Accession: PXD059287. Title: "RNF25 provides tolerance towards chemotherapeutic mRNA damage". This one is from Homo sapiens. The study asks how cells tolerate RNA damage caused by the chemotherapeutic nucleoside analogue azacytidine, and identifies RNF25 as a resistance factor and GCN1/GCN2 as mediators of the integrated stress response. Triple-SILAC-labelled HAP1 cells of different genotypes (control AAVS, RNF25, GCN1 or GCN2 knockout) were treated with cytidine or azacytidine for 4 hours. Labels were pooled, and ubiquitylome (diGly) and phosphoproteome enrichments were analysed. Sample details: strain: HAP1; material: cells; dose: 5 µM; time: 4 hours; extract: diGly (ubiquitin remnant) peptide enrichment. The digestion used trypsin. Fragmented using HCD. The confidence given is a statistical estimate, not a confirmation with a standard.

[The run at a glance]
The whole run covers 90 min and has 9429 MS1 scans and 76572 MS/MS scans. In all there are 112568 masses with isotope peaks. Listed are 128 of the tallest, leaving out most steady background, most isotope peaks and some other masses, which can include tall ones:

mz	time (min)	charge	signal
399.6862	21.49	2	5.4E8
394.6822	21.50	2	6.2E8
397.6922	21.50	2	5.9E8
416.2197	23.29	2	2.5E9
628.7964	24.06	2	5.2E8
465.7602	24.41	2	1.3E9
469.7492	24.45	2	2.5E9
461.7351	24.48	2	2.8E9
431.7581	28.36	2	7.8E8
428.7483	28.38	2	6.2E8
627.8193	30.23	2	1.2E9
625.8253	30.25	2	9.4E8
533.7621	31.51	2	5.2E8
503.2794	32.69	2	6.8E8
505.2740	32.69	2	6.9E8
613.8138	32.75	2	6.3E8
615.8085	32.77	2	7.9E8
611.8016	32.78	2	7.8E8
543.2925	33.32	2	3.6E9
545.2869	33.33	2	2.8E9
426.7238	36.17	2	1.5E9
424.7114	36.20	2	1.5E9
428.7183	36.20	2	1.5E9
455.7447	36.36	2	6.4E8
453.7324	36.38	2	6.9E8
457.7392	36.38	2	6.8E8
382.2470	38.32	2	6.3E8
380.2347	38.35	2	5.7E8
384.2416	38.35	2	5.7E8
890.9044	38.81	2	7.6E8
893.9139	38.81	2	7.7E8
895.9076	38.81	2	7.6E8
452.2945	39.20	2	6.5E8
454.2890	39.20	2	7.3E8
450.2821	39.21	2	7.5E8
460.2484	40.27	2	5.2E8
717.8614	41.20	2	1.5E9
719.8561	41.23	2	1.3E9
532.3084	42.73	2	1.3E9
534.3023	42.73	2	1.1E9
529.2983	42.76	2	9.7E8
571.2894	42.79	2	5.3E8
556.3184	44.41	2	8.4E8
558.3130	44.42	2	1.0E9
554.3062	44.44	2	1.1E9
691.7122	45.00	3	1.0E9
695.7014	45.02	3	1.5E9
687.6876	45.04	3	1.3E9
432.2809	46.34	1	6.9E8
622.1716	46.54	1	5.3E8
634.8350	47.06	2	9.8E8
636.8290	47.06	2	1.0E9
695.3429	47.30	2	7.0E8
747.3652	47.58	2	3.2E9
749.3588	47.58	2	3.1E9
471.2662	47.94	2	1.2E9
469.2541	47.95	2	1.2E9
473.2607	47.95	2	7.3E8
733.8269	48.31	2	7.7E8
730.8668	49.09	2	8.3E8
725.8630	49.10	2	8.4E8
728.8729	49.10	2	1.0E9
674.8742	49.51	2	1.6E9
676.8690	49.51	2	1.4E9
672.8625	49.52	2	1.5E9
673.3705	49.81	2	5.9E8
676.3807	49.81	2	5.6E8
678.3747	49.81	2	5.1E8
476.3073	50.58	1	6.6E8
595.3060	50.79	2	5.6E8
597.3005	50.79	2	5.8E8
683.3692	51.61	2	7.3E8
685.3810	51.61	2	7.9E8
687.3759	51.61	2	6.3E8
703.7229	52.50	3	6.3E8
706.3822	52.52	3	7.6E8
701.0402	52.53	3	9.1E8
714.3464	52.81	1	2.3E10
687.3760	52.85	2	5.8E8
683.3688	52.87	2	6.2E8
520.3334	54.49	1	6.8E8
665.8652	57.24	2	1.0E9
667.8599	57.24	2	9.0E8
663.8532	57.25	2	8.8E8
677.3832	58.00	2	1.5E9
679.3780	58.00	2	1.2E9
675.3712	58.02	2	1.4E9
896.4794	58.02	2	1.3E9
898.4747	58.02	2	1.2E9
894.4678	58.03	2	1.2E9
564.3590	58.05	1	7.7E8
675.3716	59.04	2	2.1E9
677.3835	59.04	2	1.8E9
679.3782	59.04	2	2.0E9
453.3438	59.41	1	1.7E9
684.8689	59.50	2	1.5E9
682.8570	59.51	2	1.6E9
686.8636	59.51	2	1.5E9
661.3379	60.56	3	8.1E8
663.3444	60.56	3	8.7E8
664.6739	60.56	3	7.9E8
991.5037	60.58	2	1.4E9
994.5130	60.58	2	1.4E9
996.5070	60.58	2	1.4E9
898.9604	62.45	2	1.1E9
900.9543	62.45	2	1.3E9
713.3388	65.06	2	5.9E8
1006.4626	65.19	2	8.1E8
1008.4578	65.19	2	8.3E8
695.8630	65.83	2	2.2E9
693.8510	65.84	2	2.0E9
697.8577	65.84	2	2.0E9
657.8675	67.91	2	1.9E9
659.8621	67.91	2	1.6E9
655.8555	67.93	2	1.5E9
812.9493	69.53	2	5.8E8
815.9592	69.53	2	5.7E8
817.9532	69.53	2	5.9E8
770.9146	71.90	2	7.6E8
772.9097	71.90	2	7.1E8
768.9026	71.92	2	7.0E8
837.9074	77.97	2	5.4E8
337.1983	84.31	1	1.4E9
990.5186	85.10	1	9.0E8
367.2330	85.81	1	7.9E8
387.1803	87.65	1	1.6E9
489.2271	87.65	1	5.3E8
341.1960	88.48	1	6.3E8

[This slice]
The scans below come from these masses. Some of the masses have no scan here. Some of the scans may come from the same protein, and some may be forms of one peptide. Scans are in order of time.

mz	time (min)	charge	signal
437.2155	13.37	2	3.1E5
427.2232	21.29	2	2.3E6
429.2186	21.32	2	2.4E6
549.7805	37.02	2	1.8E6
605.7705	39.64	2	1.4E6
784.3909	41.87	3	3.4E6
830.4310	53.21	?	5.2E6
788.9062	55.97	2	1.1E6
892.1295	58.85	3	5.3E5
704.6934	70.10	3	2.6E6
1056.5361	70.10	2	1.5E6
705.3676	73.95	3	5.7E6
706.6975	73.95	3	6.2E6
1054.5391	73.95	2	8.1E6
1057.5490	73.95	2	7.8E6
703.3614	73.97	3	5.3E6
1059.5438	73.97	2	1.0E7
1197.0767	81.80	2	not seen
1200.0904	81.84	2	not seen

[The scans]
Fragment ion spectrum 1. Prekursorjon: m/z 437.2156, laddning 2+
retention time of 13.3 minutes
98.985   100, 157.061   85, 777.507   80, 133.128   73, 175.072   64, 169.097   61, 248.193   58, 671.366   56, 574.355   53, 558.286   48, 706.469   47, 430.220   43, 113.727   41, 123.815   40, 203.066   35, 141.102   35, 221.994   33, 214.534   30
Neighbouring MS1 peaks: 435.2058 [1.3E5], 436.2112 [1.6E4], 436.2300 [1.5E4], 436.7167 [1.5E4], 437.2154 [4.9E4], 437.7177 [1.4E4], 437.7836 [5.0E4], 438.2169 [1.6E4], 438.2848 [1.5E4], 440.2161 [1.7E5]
Ions assigned: 430.220 is y3 +M[+15.9949]QK[+8.0142], 558.286 is y4 +Q, 671.366 is y5 +L, 203.066 is b2 +SD, 175.072 is a2
Top candidate: SDLQM[+15.9949]QK[+8.0142]
Estimated confidence: high

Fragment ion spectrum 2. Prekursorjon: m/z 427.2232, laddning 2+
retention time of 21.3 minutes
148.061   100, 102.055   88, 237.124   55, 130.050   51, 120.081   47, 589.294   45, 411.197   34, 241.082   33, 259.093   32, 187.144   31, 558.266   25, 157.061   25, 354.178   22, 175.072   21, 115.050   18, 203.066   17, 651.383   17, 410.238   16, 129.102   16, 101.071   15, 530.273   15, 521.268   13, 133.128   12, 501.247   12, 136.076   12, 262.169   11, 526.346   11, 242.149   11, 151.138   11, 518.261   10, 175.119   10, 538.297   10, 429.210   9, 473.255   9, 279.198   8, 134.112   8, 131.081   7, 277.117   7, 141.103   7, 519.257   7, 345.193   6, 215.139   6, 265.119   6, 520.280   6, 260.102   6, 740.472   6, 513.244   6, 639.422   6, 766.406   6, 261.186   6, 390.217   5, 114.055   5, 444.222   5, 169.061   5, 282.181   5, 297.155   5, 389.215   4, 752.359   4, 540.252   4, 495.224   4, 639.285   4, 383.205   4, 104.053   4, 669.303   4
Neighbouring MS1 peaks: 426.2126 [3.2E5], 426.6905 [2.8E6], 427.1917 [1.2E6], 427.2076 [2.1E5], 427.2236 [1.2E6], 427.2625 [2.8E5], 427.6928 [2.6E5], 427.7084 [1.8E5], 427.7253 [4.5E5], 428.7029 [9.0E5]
Against scan 1, this peptide measures about 19.98 Da lighter. Shared peaks include scan 1's b2. Shifted by that mass: that scan's y3 to 410.238, y4 to 538.297, y5 to 651.383.
Ions assigned: 151.138 is y1 +K[+4.0251], 279.198 is y2 +Q, 410.238 is y3 +M, 538.297 is y4 +Q, 651.383 is y5 +L, 766.406 is y6 +D, 203.066 is b2 +SD, 133.128 is y1-H2O, 134.112 is y1-NH3, 261.186 is y2-H2O, 262.169 is y2-NH3, 521.268 is y4-NH3, 175.072 is a2, 101.071 is imm. Q, 104.053 is imm. M
Top candidate: SDLQMQK[+4.0251]
Estimated confidence: fairly high

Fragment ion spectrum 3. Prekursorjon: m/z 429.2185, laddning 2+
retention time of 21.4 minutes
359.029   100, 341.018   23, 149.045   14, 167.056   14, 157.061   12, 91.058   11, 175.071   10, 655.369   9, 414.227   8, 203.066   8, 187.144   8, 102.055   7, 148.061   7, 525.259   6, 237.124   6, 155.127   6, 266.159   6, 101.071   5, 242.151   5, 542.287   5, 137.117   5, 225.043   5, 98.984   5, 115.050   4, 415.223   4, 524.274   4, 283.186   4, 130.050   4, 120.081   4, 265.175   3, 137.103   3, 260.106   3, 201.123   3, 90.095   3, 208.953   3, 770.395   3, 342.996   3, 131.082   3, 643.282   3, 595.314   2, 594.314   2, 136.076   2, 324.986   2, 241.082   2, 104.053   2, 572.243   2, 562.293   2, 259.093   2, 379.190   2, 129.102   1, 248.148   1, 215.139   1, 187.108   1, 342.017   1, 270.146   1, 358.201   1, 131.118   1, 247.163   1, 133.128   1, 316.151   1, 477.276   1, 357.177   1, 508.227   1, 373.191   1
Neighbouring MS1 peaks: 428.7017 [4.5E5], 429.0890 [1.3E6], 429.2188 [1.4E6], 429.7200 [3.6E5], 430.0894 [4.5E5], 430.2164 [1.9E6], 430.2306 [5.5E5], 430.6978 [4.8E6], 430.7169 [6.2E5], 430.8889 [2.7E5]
Compared with scan 1, this peptide measures about 15.99 Da lighter. The peaks in common include that scan's b2. Shifted by that mass: scan 1's y3 to 414.227, y4 to 542.287, y5 to 655.369.
Ions assigned: 155.127 is y1 +K[+8.0142], 283.186 is y2 +Q, 414.227 is y3 +M, 542.287 is y4 +Q, 655.369 is y5 +L, 770.395 is y6 +D, 203.066 is b2 +SD, 316.151 is b3 +L, 137.117 is y1-H2O, 265.175 is y2-H2O, 266.159 is y2-NH3, 524.274 is y4-H2O, 525.259 is y4-NH3, 175.071 is a2, 101.071 is imm. Q, 104.053 is imm. M
Top candidate: SDLQMQK[+8.0142]
Estimated confidence: high

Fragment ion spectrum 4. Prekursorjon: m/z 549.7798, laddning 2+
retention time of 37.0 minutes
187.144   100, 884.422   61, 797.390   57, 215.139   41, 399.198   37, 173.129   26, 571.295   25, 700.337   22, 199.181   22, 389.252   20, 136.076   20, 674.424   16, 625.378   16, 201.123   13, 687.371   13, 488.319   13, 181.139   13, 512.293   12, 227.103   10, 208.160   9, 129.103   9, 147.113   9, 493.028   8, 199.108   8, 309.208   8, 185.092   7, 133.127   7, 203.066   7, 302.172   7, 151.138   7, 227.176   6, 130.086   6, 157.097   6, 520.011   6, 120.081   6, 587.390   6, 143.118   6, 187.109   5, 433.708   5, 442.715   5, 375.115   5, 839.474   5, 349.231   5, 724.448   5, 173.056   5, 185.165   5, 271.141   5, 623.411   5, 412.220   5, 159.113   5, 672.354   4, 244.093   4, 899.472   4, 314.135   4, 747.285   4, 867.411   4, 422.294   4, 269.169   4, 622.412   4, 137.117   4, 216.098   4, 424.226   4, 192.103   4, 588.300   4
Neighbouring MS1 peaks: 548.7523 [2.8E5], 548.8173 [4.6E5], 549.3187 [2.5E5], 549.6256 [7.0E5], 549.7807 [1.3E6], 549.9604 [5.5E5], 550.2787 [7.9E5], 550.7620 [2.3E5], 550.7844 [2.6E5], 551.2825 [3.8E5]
Ions assigned: 181.139 is y1 +R[+6.0201], 424.226 is y3 +NE, 571.295 is y4 +F, 700.337 is y5 +E, 797.390 is y6 +P, 399.198 is y6^2, 884.422 is y7 +S, 442.715 is y7^2, 215.139 is b2 +TL, 302.172 is b3 +S, 433.708 is y7-H2O^2, 187.144 is a2, 157.097 is internal SP-CO, 173.129 is internal LS-CO, 185.092 is internal SP, 199.108 is internal PE-CO, 201.123 is internal LS, 216.098 is internal NE-CO, 227.103 is internal PE, 244.093 is internal NE, 314.135 is internal SPE, 120.081 is imm. F
Top candidate: TLSPEFNER[+6.0201]
Estimated confidence: high

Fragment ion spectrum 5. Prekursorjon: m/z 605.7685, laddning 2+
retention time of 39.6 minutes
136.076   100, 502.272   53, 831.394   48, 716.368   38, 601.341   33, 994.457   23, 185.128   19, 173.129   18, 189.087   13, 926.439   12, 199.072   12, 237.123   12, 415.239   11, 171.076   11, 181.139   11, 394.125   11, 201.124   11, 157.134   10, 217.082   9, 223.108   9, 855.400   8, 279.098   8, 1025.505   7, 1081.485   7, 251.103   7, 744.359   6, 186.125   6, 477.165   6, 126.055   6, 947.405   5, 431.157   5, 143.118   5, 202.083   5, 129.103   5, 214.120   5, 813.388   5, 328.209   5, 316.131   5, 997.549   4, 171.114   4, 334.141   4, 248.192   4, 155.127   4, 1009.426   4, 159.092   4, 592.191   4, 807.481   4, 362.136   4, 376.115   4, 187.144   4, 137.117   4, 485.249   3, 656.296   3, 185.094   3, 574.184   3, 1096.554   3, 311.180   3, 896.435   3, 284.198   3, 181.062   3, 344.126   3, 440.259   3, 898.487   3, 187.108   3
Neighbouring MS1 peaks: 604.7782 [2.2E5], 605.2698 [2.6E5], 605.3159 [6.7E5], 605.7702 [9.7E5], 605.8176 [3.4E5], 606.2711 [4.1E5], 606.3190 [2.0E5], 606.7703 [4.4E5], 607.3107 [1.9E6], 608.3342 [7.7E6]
Ions assigned: 181.139 is y1 +R[+6.0201], 328.209 is y2 +F, 415.239 is y3 +S, 502.272 is y4 +S, 601.341 is y5 +V, 716.368 is y6 +D, 831.394 is y7 +D, 994.457 is y8 +Y, 1081.485 is y9 +S, 217.082 is b2 +ES, 311.180 is y2-NH3, 485.249 is y4-NH3, 813.388 is y7-H2O, 199.072 is b2-H2O, 362.136 is b3-H2O, 477.165 is b4-H2O, 592.191 is b5-H2O, 189.087 is a2, 187.108 is internal VS, 223.108 is internal SY-CO, 251.103 is internal SY, 279.098 is internal YD, 394.125 is internal YDD, 136.076 is imm. Y
Top candidate: ESYDDVSSFR[+6.0201]
Estimated confidence: high

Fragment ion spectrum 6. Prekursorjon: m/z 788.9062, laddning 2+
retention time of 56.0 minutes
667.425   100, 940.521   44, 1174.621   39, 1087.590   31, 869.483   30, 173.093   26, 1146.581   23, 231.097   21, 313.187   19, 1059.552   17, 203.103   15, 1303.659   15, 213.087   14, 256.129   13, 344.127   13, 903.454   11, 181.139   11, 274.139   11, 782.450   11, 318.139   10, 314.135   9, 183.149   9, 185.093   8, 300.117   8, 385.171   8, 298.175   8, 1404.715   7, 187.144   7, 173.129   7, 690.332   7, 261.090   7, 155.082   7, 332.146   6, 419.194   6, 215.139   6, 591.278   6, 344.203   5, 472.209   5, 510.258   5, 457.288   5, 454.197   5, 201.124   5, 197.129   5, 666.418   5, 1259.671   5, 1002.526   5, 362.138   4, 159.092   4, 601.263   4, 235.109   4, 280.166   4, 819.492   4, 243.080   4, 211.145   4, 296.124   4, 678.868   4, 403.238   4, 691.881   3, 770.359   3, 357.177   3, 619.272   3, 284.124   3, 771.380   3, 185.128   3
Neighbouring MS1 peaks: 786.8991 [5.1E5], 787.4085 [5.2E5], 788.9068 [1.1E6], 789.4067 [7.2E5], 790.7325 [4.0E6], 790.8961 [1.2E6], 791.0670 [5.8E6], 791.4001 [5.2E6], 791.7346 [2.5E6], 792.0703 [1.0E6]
Ions assigned: 185.128 is y1 +R[+10.0083], 313.187 is y2 +Q, 591.278 is y4 +YD, 690.332 is y5 +V, 903.454 is y7 +NV, 1002.526 is y8 +V, 1059.552 is y9 +G, 1146.581 is y10 +S, 1259.671 is y11 +L, 678.868 is y12^2 +P, 318.139 is b3 +YGP, 771.380 is b8-NH3
Top candidate: YGPLSGVNVVYDQR[+10.0083]
Estimated confidence: high

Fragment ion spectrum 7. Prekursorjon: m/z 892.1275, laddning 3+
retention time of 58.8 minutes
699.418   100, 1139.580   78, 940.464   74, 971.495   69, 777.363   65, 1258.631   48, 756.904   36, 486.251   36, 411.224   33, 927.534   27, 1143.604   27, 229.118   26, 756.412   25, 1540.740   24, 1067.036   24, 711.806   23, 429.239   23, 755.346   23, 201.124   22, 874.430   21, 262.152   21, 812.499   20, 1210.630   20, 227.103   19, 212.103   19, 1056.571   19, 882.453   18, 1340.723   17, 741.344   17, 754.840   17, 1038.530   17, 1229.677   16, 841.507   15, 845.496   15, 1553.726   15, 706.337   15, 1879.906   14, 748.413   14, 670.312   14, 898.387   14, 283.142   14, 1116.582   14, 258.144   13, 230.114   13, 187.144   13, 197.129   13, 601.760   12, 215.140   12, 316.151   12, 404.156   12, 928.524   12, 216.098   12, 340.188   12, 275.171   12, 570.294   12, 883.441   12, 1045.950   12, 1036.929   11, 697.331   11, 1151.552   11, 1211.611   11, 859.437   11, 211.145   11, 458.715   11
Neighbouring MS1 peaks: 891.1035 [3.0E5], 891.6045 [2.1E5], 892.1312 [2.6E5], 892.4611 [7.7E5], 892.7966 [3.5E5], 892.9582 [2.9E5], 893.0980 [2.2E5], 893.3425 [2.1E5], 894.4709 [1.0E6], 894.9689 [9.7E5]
Ions assigned: 275.171 is y2 +QK, 874.430 is y6, 971.495 is y7 +P, 486.251 is y7^2, 1139.580 is y9 +PA, 570.294 is y9^2, 1210.630 is y10 +A, 1540.740 is y14, 1879.906 is y17 +PEI, 940.464 is y17^2, 1038.530 is y19^2 +PV, 1067.036 is y20^2 +G, 229.118 is b2 +LD, 429.239 is b4 +VT, 258.144 is y2-NH3, 411.224 is b4-H2O, 201.124 is a2, 316.151 is internal DVT, 340.188 is internal PEI, 697.331 is internal PQNK[+114.0429]D
Top candidate: LDVTLGPVPEIGGSEAPAPQNK[+114.0429]DQK
Estimated confidence: fairly high

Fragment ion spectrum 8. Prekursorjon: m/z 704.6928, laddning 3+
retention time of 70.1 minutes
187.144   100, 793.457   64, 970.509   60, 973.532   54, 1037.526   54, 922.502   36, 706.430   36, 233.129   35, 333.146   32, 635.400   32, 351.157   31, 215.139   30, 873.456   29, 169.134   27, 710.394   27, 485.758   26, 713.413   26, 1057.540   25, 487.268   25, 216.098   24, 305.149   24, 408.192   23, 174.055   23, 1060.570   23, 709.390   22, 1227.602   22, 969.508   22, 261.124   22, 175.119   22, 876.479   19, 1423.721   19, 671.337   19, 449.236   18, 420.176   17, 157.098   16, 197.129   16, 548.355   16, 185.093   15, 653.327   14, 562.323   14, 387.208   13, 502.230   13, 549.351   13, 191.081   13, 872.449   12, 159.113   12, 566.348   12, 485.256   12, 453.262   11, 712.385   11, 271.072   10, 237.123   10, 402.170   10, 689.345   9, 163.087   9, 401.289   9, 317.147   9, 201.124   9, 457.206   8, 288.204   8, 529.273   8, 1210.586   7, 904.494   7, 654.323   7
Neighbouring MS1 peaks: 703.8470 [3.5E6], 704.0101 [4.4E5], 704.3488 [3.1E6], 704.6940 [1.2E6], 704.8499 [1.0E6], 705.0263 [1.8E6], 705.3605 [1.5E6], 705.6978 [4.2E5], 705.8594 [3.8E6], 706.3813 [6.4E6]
Ions assigned: 175.119 is y1 +R, 288.204 is y2 +I, 401.289 is y3 +L, 548.355 is y4 +F, 706.430 is y6 +AS, 793.457 is y7 +S, 922.502 is y8 +E, 1037.526 is y9 +D, 1227.602 is y10 +W[+3.9949], 1423.721 is y12 +PV, 215.139 is b2 +TI, 689.345 is b7, 904.494 is y8-H2O, 1210.586 is y10-NH3, 197.129 is b2-H2O, 671.337 is b7-H2O, 1057.540 is b10-H2O, 187.144 is a2, 317.147 is internal SQT, 502.230 is internal PVW[+3.9949]D
Top candidate: TISQTSAPVW[+3.9949]DESASFLIR
Estimated confidence: fairly high

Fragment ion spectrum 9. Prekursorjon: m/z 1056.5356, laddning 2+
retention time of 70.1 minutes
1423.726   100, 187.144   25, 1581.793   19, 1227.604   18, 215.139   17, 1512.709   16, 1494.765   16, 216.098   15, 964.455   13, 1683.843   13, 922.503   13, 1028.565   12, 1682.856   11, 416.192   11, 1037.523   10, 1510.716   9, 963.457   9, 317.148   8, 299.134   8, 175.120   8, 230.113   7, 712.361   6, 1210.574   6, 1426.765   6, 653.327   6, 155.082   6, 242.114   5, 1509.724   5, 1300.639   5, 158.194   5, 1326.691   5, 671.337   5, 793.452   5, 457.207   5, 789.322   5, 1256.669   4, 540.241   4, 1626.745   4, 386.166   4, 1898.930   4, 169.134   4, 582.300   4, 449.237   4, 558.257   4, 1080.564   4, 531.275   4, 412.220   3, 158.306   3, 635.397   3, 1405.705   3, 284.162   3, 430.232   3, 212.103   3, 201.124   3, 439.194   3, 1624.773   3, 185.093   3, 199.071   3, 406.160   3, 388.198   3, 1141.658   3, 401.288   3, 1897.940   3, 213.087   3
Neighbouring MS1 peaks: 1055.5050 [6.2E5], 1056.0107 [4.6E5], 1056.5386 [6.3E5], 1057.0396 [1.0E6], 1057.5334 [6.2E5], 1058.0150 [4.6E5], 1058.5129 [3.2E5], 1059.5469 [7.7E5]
Same neutral mass as scan 8, in a different charge state and at about the same time. Shared peaks include scan 8's b2, y1, y3, y7, y8, y9, y10 and y12.
Ions assigned: 175.120 is y1 +R, 401.288 is y3 +LI, 635.397 is y5 +SF, 793.452 is y7 +SA, 922.503 is y8 +E, 1037.523 is y9 +D, 1227.604 is y10 +W[+3.9949], 1423.726 is y12 +PV, 712.361 is y12^2, 1494.765 is y13 +A, 1581.793 is y14 +S, 1682.856 is y15 +T, 1897.940 is y17 +SQ, 215.139 is b2 +TI, 430.232 is b4 +SQ, 531.275 is b5 +T, 1210.574 is y10-NH3, 1405.705 is y12-H2O, 284.162 is b3-H2O, 412.220 is b4-H2O, 671.337 is b7-H2O, 187.144 is a2, 201.124 is internal IS, 212.103 is internal QT-H2O, 216.098 is internal SQ, 230.113 is internal QT, 299.134 is internal SQT-H2O, 317.148 is internal SQT, 1898.930 is y17 isotope
Top candidate: TISQTSAPVW[+3.9949]DESASFLIR
Estimated confidence: fairly high

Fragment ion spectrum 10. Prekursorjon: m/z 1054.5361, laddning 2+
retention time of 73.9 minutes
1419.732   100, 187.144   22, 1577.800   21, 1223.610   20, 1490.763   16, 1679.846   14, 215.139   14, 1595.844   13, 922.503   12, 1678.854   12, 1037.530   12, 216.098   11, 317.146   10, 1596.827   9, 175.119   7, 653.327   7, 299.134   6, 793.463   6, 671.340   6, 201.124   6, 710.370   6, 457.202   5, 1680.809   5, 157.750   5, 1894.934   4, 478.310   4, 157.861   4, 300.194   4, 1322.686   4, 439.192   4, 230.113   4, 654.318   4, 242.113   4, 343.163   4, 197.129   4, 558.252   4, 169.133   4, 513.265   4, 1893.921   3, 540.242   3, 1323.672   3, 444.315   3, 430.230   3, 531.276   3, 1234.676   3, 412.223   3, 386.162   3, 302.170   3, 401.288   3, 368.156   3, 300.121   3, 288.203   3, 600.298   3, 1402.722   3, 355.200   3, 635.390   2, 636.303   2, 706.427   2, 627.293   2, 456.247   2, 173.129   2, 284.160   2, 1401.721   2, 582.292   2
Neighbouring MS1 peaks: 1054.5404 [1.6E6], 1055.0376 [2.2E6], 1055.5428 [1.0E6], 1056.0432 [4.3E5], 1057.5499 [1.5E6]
Compared with scan 8, the neutral mass is about 4.00 Da lighter. The peaks in common include that scan's b2, y1, y2, y3, y6, y7, y8 and y9. Shifted by that mass: that scan's y10 to 1223.610, y12 to 1419.732.
Ions assigned: 175.119 is y1 +R, 288.203 is y2 +I, 401.288 is y3 +L, 635.390 is y5 +SF, 706.427 is y6 +A, 793.463 is y7 +S, 922.503 is y8 +E, 1037.530 is y9 +D, 1223.610 is y10 +W, 1322.686 is y11 +V, 1419.732 is y12 +P, 710.370 is y12^2, 1490.763 is y13 +A, 1577.800 is y14 +S, 1678.854 is y15 +T, 1893.921 is y17 +SQ, 215.139 is b2 +TI, 302.170 is b3 +S, 430.230 is b4 +Q, 531.276 is b5 +T, 653.327 is y11-NH3^2, 1401.721 is y12-H2O, 1402.722 is y12-NH3, 197.129 is b2-H2O, 284.160 is b3-H2O, 412.223 is b4-H2O, 513.265 is b5-H2O, 600.298 is b6-H2O, 671.340 is b7-H2O, 187.144 is a2, 173.129 is internal IS-CO, 201.124 is internal IS, 216.098 is internal SQ, 230.113 is internal QT, 299.134 is internal SQT-H2O, 317.146 is internal SQT, 355.200 is internal SAPV, 1679.846 is y15 isotope, 1894.934 is y17 isotope
Top candidate: TISQTSAPVWDESASFLIR
Estimated confidence: high

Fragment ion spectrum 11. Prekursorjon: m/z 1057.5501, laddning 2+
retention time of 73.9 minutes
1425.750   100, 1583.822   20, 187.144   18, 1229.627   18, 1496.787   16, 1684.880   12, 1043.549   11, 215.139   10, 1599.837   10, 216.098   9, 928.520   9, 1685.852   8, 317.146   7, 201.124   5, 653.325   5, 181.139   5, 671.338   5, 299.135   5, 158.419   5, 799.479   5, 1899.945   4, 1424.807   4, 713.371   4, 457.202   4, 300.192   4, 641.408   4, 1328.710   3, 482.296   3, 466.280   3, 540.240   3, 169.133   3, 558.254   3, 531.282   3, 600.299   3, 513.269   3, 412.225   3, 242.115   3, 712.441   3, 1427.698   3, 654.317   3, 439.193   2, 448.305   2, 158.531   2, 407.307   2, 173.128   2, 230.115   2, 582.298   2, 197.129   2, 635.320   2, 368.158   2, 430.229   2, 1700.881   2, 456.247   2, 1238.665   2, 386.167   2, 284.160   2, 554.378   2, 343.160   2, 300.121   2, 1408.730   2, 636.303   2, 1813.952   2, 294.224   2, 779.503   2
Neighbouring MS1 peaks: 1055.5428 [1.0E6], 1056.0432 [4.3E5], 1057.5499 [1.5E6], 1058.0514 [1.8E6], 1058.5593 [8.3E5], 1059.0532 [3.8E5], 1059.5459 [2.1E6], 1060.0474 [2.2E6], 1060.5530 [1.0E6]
Compared with scan 10, the neutral mass is about 6.03 Da heavier. The peaks in common include that scan's b2, b4 and b5. Moved by the same mass: scan 10's y2 to 294.224, y3 to 407.307, y5 to 641.408, y6 to 712.441, y7 to 799.479.
Ions assigned: 181.139 is y1 +R[+6.0201], 294.224 is y2 +I, 407.307 is y3 +L, 554.378 is y4 +F, 641.408 is y5 +S, 712.441 is y6 +A, 799.479 is y7 +S, 928.520 is y8 +E, 1043.549 is y9 +D, 1229.627 is y10 +W, 1328.710 is y11 +V, 1425.750 is y12 +P, 713.371 is y12^2, 1496.787 is y13 +A, 1583.822 is y14 +S, 1684.880 is y15 +T, 1899.945 is y17 +SQ, 215.139 is b2 +TI, 430.229 is b4 +SQ, 531.282 is b5 +T, 1408.730 is y12-NH3, 197.129 is b2-H2O, 284.160 is b3-H2O, 412.225 is b4-H2O, 513.269 is b5-H2O, 600.299 is b6-H2O, 671.338 is b7-H2O, 187.144 is a2, 173.128 is internal IS-CO, 201.124 is internal IS, 216.098 is internal SQ, 230.115 is internal QT, 299.135 is internal SQT-H2O, 317.146 is internal SQT
Top candidate: TISQTSAPVWDESASFLIR[+6.0201]
Estimated confidence: high

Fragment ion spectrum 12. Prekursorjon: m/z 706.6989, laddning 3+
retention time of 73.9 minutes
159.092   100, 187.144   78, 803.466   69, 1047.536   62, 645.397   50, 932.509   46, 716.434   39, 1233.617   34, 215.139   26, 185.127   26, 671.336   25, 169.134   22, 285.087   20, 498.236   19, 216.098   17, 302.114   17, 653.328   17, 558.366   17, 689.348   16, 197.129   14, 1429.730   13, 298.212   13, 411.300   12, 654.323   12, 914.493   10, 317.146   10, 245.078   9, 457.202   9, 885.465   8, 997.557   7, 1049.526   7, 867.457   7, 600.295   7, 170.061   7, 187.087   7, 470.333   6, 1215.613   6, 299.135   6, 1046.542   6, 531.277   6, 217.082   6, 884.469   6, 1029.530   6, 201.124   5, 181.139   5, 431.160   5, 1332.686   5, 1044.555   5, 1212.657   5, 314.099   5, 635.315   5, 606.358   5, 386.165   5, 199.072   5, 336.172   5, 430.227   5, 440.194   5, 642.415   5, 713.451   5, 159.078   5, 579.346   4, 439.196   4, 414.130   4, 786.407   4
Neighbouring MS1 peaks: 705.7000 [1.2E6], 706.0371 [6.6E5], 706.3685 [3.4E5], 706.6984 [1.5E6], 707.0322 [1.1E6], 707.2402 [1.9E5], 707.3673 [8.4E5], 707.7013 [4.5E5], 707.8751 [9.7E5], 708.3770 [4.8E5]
Relative to scan 10, the neutral mass is about 10.02 Da heavier. Shared peaks include that scan's b2, b4 and b5. Moved by the same mass: scan 10's y2 to 298.212, y3 to 411.300, y5 to 645.397, y6 to 716.434, y7 to 803.466.
Ions assigned: 185.127 is y1 +R[+10.0083], 298.212 is y2 +I, 411.300 is y3 +L, 558.366 is y4 +F, 645.397 is y5 +S, 716.434 is y6 +A, 803.466 is y7 +S, 932.509 is y8 +E, 1047.536 is y9 +D, 1233.617 is y10 +W, 1332.686 is y11 +V, 1429.730 is y12 +P, 635.315 is y17^3, 215.139 is b2 +TI, 430.227 is b4 +SQ, 531.277 is b5 +T, 689.348 is b7 +SA, 786.407 is b8 +P, 885.465 is b9 +V, 914.493 is y8-H2O, 1029.530 is y9-H2O, 1215.613 is y10-H2O, 197.129 is b2-H2O, 600.295 is b6-H2O, 671.336 is b7-H2O, 867.457 is b9-H2O, 187.144 is a2, 159.078 is internal SA, 199.072 is internal ES-H2O, 201.124 is internal IS, 216.098 is internal SQ, 217.082 is internal ES, 245.078 is internal DE, 299.135 is internal SQT-H2O, 302.114 is internal WD, 317.146 is internal SQT, 431.160 is internal WDE, 498.236 is internal PVWD, 159.092 is imm. W
Top candidate: TISQTSAPVWDESASFLIR[+10.0083]
Estimated confidence: high

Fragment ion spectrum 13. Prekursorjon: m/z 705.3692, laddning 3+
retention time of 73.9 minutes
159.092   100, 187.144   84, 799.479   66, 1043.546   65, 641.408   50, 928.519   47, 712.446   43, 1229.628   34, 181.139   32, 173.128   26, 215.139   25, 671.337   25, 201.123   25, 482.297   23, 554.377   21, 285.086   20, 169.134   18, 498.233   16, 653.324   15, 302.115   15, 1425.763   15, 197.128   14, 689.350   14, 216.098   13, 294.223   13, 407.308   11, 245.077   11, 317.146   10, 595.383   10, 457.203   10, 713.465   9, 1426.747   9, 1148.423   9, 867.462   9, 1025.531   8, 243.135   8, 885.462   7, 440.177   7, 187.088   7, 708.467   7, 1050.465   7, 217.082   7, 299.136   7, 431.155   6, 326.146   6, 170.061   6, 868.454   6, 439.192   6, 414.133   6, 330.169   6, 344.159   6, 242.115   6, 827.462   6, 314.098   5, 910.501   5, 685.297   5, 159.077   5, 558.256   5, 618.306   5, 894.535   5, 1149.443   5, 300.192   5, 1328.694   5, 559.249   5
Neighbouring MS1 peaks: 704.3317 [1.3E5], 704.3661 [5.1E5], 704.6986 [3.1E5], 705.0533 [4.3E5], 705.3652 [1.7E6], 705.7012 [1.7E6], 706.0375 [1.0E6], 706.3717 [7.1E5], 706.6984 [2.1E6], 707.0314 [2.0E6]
The same neutral mass as scan 11, at another charge and at about the same time. The peaks in common include that scan's y4, y5, y6, y7, y8, y9, y10 and y11.
Ions assigned: 181.139 is y1 +R[+6.0201], 294.223 is y2 +I, 407.308 is y3 +L, 554.377 is y4 +F, 641.408 is y5 +S, 712.446 is y6 +A, 799.479 is y7 +S, 928.519 is y8 +E, 1043.546 is y9 +D, 1229.628 is y10 +W, 1328.694 is y11 +V, 215.139 is b2 +TI, 618.306 is b6, 689.350 is b7 +A, 885.462 is b9 +PV, 1025.531 is y9-H2O, 197.128 is b2-H2O, 671.337 is b7-H2O, 867.462 is b9-H2O, 187.144 is a2, 159.077 is internal SA, 173.128 is internal IS-CO, 201.123 is internal IS, 216.098 is internal SQ, 217.082 is internal ES, 245.077 is internal DE, 299.136 is internal SQT-H2O, 302.115 is internal WD, 317.146 is internal SQT, 431.155 is internal WDE, 498.233 is internal PVWD, 159.092 is imm. W
Top candidate: TISQTSAPVWDESASFLIR[+6.0201]
Estimated confidence: high

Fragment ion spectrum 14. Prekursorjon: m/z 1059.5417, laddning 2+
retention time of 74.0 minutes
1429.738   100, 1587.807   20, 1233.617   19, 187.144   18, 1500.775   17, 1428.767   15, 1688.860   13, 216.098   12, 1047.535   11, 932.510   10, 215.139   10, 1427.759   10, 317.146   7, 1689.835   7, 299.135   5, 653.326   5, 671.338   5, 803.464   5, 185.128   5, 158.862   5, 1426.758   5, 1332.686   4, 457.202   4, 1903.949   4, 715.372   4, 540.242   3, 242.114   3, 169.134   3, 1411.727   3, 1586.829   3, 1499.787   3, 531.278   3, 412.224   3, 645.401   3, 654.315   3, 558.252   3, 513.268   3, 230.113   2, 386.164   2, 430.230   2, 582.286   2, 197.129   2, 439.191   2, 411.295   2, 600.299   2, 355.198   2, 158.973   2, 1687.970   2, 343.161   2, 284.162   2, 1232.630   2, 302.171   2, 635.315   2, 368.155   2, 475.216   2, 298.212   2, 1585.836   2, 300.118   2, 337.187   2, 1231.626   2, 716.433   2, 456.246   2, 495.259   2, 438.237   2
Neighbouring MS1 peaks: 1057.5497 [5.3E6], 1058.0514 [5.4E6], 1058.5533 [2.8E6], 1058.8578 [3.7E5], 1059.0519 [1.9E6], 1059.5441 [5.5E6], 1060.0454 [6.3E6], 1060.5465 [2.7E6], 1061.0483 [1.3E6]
The same neutral mass as scan 12, in a different charge state and at about the same time. Recurring here: that scan's y5, y6, y7, y8, y9, y10, y11 and y12.
Ions assigned: 185.128 is y1 +R[+10.0083], 298.212 is y2 +I, 411.295 is y3 +L, 645.401 is y5 +SF, 716.433 is y6 +A, 803.464 is y7 +S, 932.510 is y8 +E, 1047.535 is y9 +D, 1233.617 is y10 +W, 1332.686 is y11 +V, 1429.738 is y12 +P, 715.372 is y12^2, 1500.775 is y13 +A, 1587.807 is y14 +S, 1688.860 is y15 +T, 1903.949 is y17 +SQ, 215.139 is b2 +TI, 302.171 is b3 +S, 430.230 is b4 +Q, 531.278 is b5 +T, 1411.727 is y12-H2O, 197.129 is b2-H2O, 284.162 is b3-H2O, 412.224 is b4-H2O, 513.268 is b5-H2O, 600.299 is b6-H2O, 671.338 is b7-H2O, 187.144 is a2, 216.098 is internal SQ, 230.113 is internal QT, 299.135 is internal SQT-H2O, 317.146 is internal SQT, 355.198 is internal SAPV
Top candidate: TISQTSAPVWDESASFLIR[+10.0083]
Estimated confidence: high

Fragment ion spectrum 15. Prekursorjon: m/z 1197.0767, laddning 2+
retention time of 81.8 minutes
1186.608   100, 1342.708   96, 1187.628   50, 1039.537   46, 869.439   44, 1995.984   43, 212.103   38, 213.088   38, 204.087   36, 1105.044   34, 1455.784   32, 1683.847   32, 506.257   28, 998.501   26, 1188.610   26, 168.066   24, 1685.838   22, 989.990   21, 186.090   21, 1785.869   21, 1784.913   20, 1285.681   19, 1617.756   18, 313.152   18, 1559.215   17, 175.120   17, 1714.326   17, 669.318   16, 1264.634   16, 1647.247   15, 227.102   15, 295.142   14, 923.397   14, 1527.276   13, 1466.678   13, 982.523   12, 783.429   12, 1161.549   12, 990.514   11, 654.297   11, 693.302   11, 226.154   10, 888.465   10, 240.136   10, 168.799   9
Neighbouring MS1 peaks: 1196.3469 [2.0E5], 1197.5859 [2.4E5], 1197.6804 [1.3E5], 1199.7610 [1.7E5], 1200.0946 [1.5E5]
Ions assigned: 175.120 is y1 +R, 506.257 is y4 +TTE, 669.318 is y5 +Y, 869.439 is y7 +SL, 982.523 is y8 +L, 1039.537 is y9 +G, 1186.608 is y10 +F, 1285.681 is y11 +V, 1342.708 is y12 +G, 1455.784 is y13 +L, 1683.847 is y14 +C[+125.0477], 1784.913 is y15 +T, 1995.984 is y17 +PN, 998.501 is y17^2, 1161.549 is y20^2 +NPD, 186.090 is b2 +AN, 989.990 is y17-NH3^2, 212.103 is internal NP, 213.088 is internal PD, 295.142 is internal PNT-H2O, 313.152 is internal PNT, 654.297 is internal PNTC[+125.0477]L
Top candidate: ANPDPNTC[+125.0477]LGVFGLSLYTTER
Estimated confidence: fairly high

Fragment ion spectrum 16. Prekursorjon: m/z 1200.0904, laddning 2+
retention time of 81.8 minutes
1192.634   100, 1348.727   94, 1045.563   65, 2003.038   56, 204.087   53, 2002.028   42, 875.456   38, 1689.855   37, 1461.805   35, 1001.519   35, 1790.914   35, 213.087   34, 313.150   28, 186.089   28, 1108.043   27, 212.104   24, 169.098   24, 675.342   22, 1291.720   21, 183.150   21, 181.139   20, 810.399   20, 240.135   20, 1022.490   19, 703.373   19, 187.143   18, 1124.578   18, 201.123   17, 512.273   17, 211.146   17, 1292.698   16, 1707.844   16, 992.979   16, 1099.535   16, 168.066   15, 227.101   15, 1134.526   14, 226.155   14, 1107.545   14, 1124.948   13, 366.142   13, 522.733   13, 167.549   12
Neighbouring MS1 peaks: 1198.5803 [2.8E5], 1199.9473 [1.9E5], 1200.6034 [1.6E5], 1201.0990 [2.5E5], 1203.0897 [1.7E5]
Against scan 15, the neutral mass is about 6.03 Da heavier. The peaks in common include that scan's b2. Shifted by that mass: scan 15's y4 to 512.273, y5 to 675.342, y7 to 875.456, y9 to 1045.563, y10 to 1192.634.
Ions assigned: 181.139 is y1 +R[+6.0201], 512.273 is y4 +TTE, 675.342 is y5 +Y, 875.456 is y7 +SL, 1045.563 is y9 +GL, 1192.634 is y10 +F, 1291.720 is y11 +V, 1348.727 is y12 +G, 1461.805 is y13 +L, 1689.855 is y14 +C[+125.0477], 1790.914 is y15 +T, 2002.028 is y17 +PN, 1001.519 is y17^2, 1107.545 is y19^2 +PD, 186.089 is b2 +AN, 992.979 is y17-NH3^2, 201.123 is internal LS, 212.104 is internal NP, 213.087 is internal PD, 313.150 is internal PNT, 1108.043 is y19^2 isotope, 2003.038 is y17 isotope
Top candidate: ANPDPNTC[+125.0477]LGVFGLSLYTTER[+6.0201]
Estimated confidence: fairly high

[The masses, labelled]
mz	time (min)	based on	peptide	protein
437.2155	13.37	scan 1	SDLQM[+15.9949]QK[+8.0142]	EBNA1BP2
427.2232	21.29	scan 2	SDLQMQK[+4.0251]	EBNA1BP2
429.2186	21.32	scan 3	SDLQMQK[+8.0142]	EBNA1BP2
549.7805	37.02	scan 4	TLSPEFNER[+6.0201]	ESYT1
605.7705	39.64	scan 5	ESYDDVSSFR[+6.0201]	EBNA1BP2
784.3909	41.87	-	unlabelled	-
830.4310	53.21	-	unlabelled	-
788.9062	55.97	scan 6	YGPLSGVNVVYDQR[+10.0083]	TRA2A
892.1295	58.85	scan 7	LDVTLGPVPEIGGSEAPAPQNK[+114.0429]DQK	EBNA1BP2
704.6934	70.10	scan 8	TISQTSAPVW[+3.9949]DESASFLIR	ESYT1
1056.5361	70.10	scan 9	TISQTSAPVW[+3.9949]DESASFLIR	ESYT1
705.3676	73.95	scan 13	TISQTSAPVWDESASFLIR[+6.0201]	ESYT1
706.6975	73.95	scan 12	TISQTSAPVWDESASFLIR[+10.0083]	ESYT1
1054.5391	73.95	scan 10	TISQTSAPVWDESASFLIR	ESYT1
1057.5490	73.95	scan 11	TISQTSAPVWDESASFLIR[+6.0201]	ESYT1
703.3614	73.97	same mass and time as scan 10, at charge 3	TISQTSAPVWDESASFLIR	ESYT1
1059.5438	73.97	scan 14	TISQTSAPVWDESASFLIR[+10.0083]	ESYT1
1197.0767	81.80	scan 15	ANPDPNTC[+125.0477]LGVFGLSLYTTER	TRA2A
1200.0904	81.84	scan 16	ANPDPNTC[+125.0477]LGVFGLSLYTTER[+6.0201]	TRA2A

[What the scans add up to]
- Scans 1, 2, 3, 5 and 7: 3 peptides of Probable rRNA-processing protein EBP2 (EBNA1BP2, Q99848). These scans cover residues 70-94, 143-149 and 263-272 of its 306 residues.
- Scans 4, 8, 9, 10, 11, 12, 13 and 14: 2 peptides of Extended synaptotagmin-1 (ESYT1, Q9BSJ8). These scans cover residues 836-854 and 1032-1040 of its 1104 residues.
- Scans 6, 15 and 16: 2 peptides of Transformer-2 protein homolog alpha (TRA2A, Q13595). These scans cover residues 113-133 and 142-155 of its 282 residues.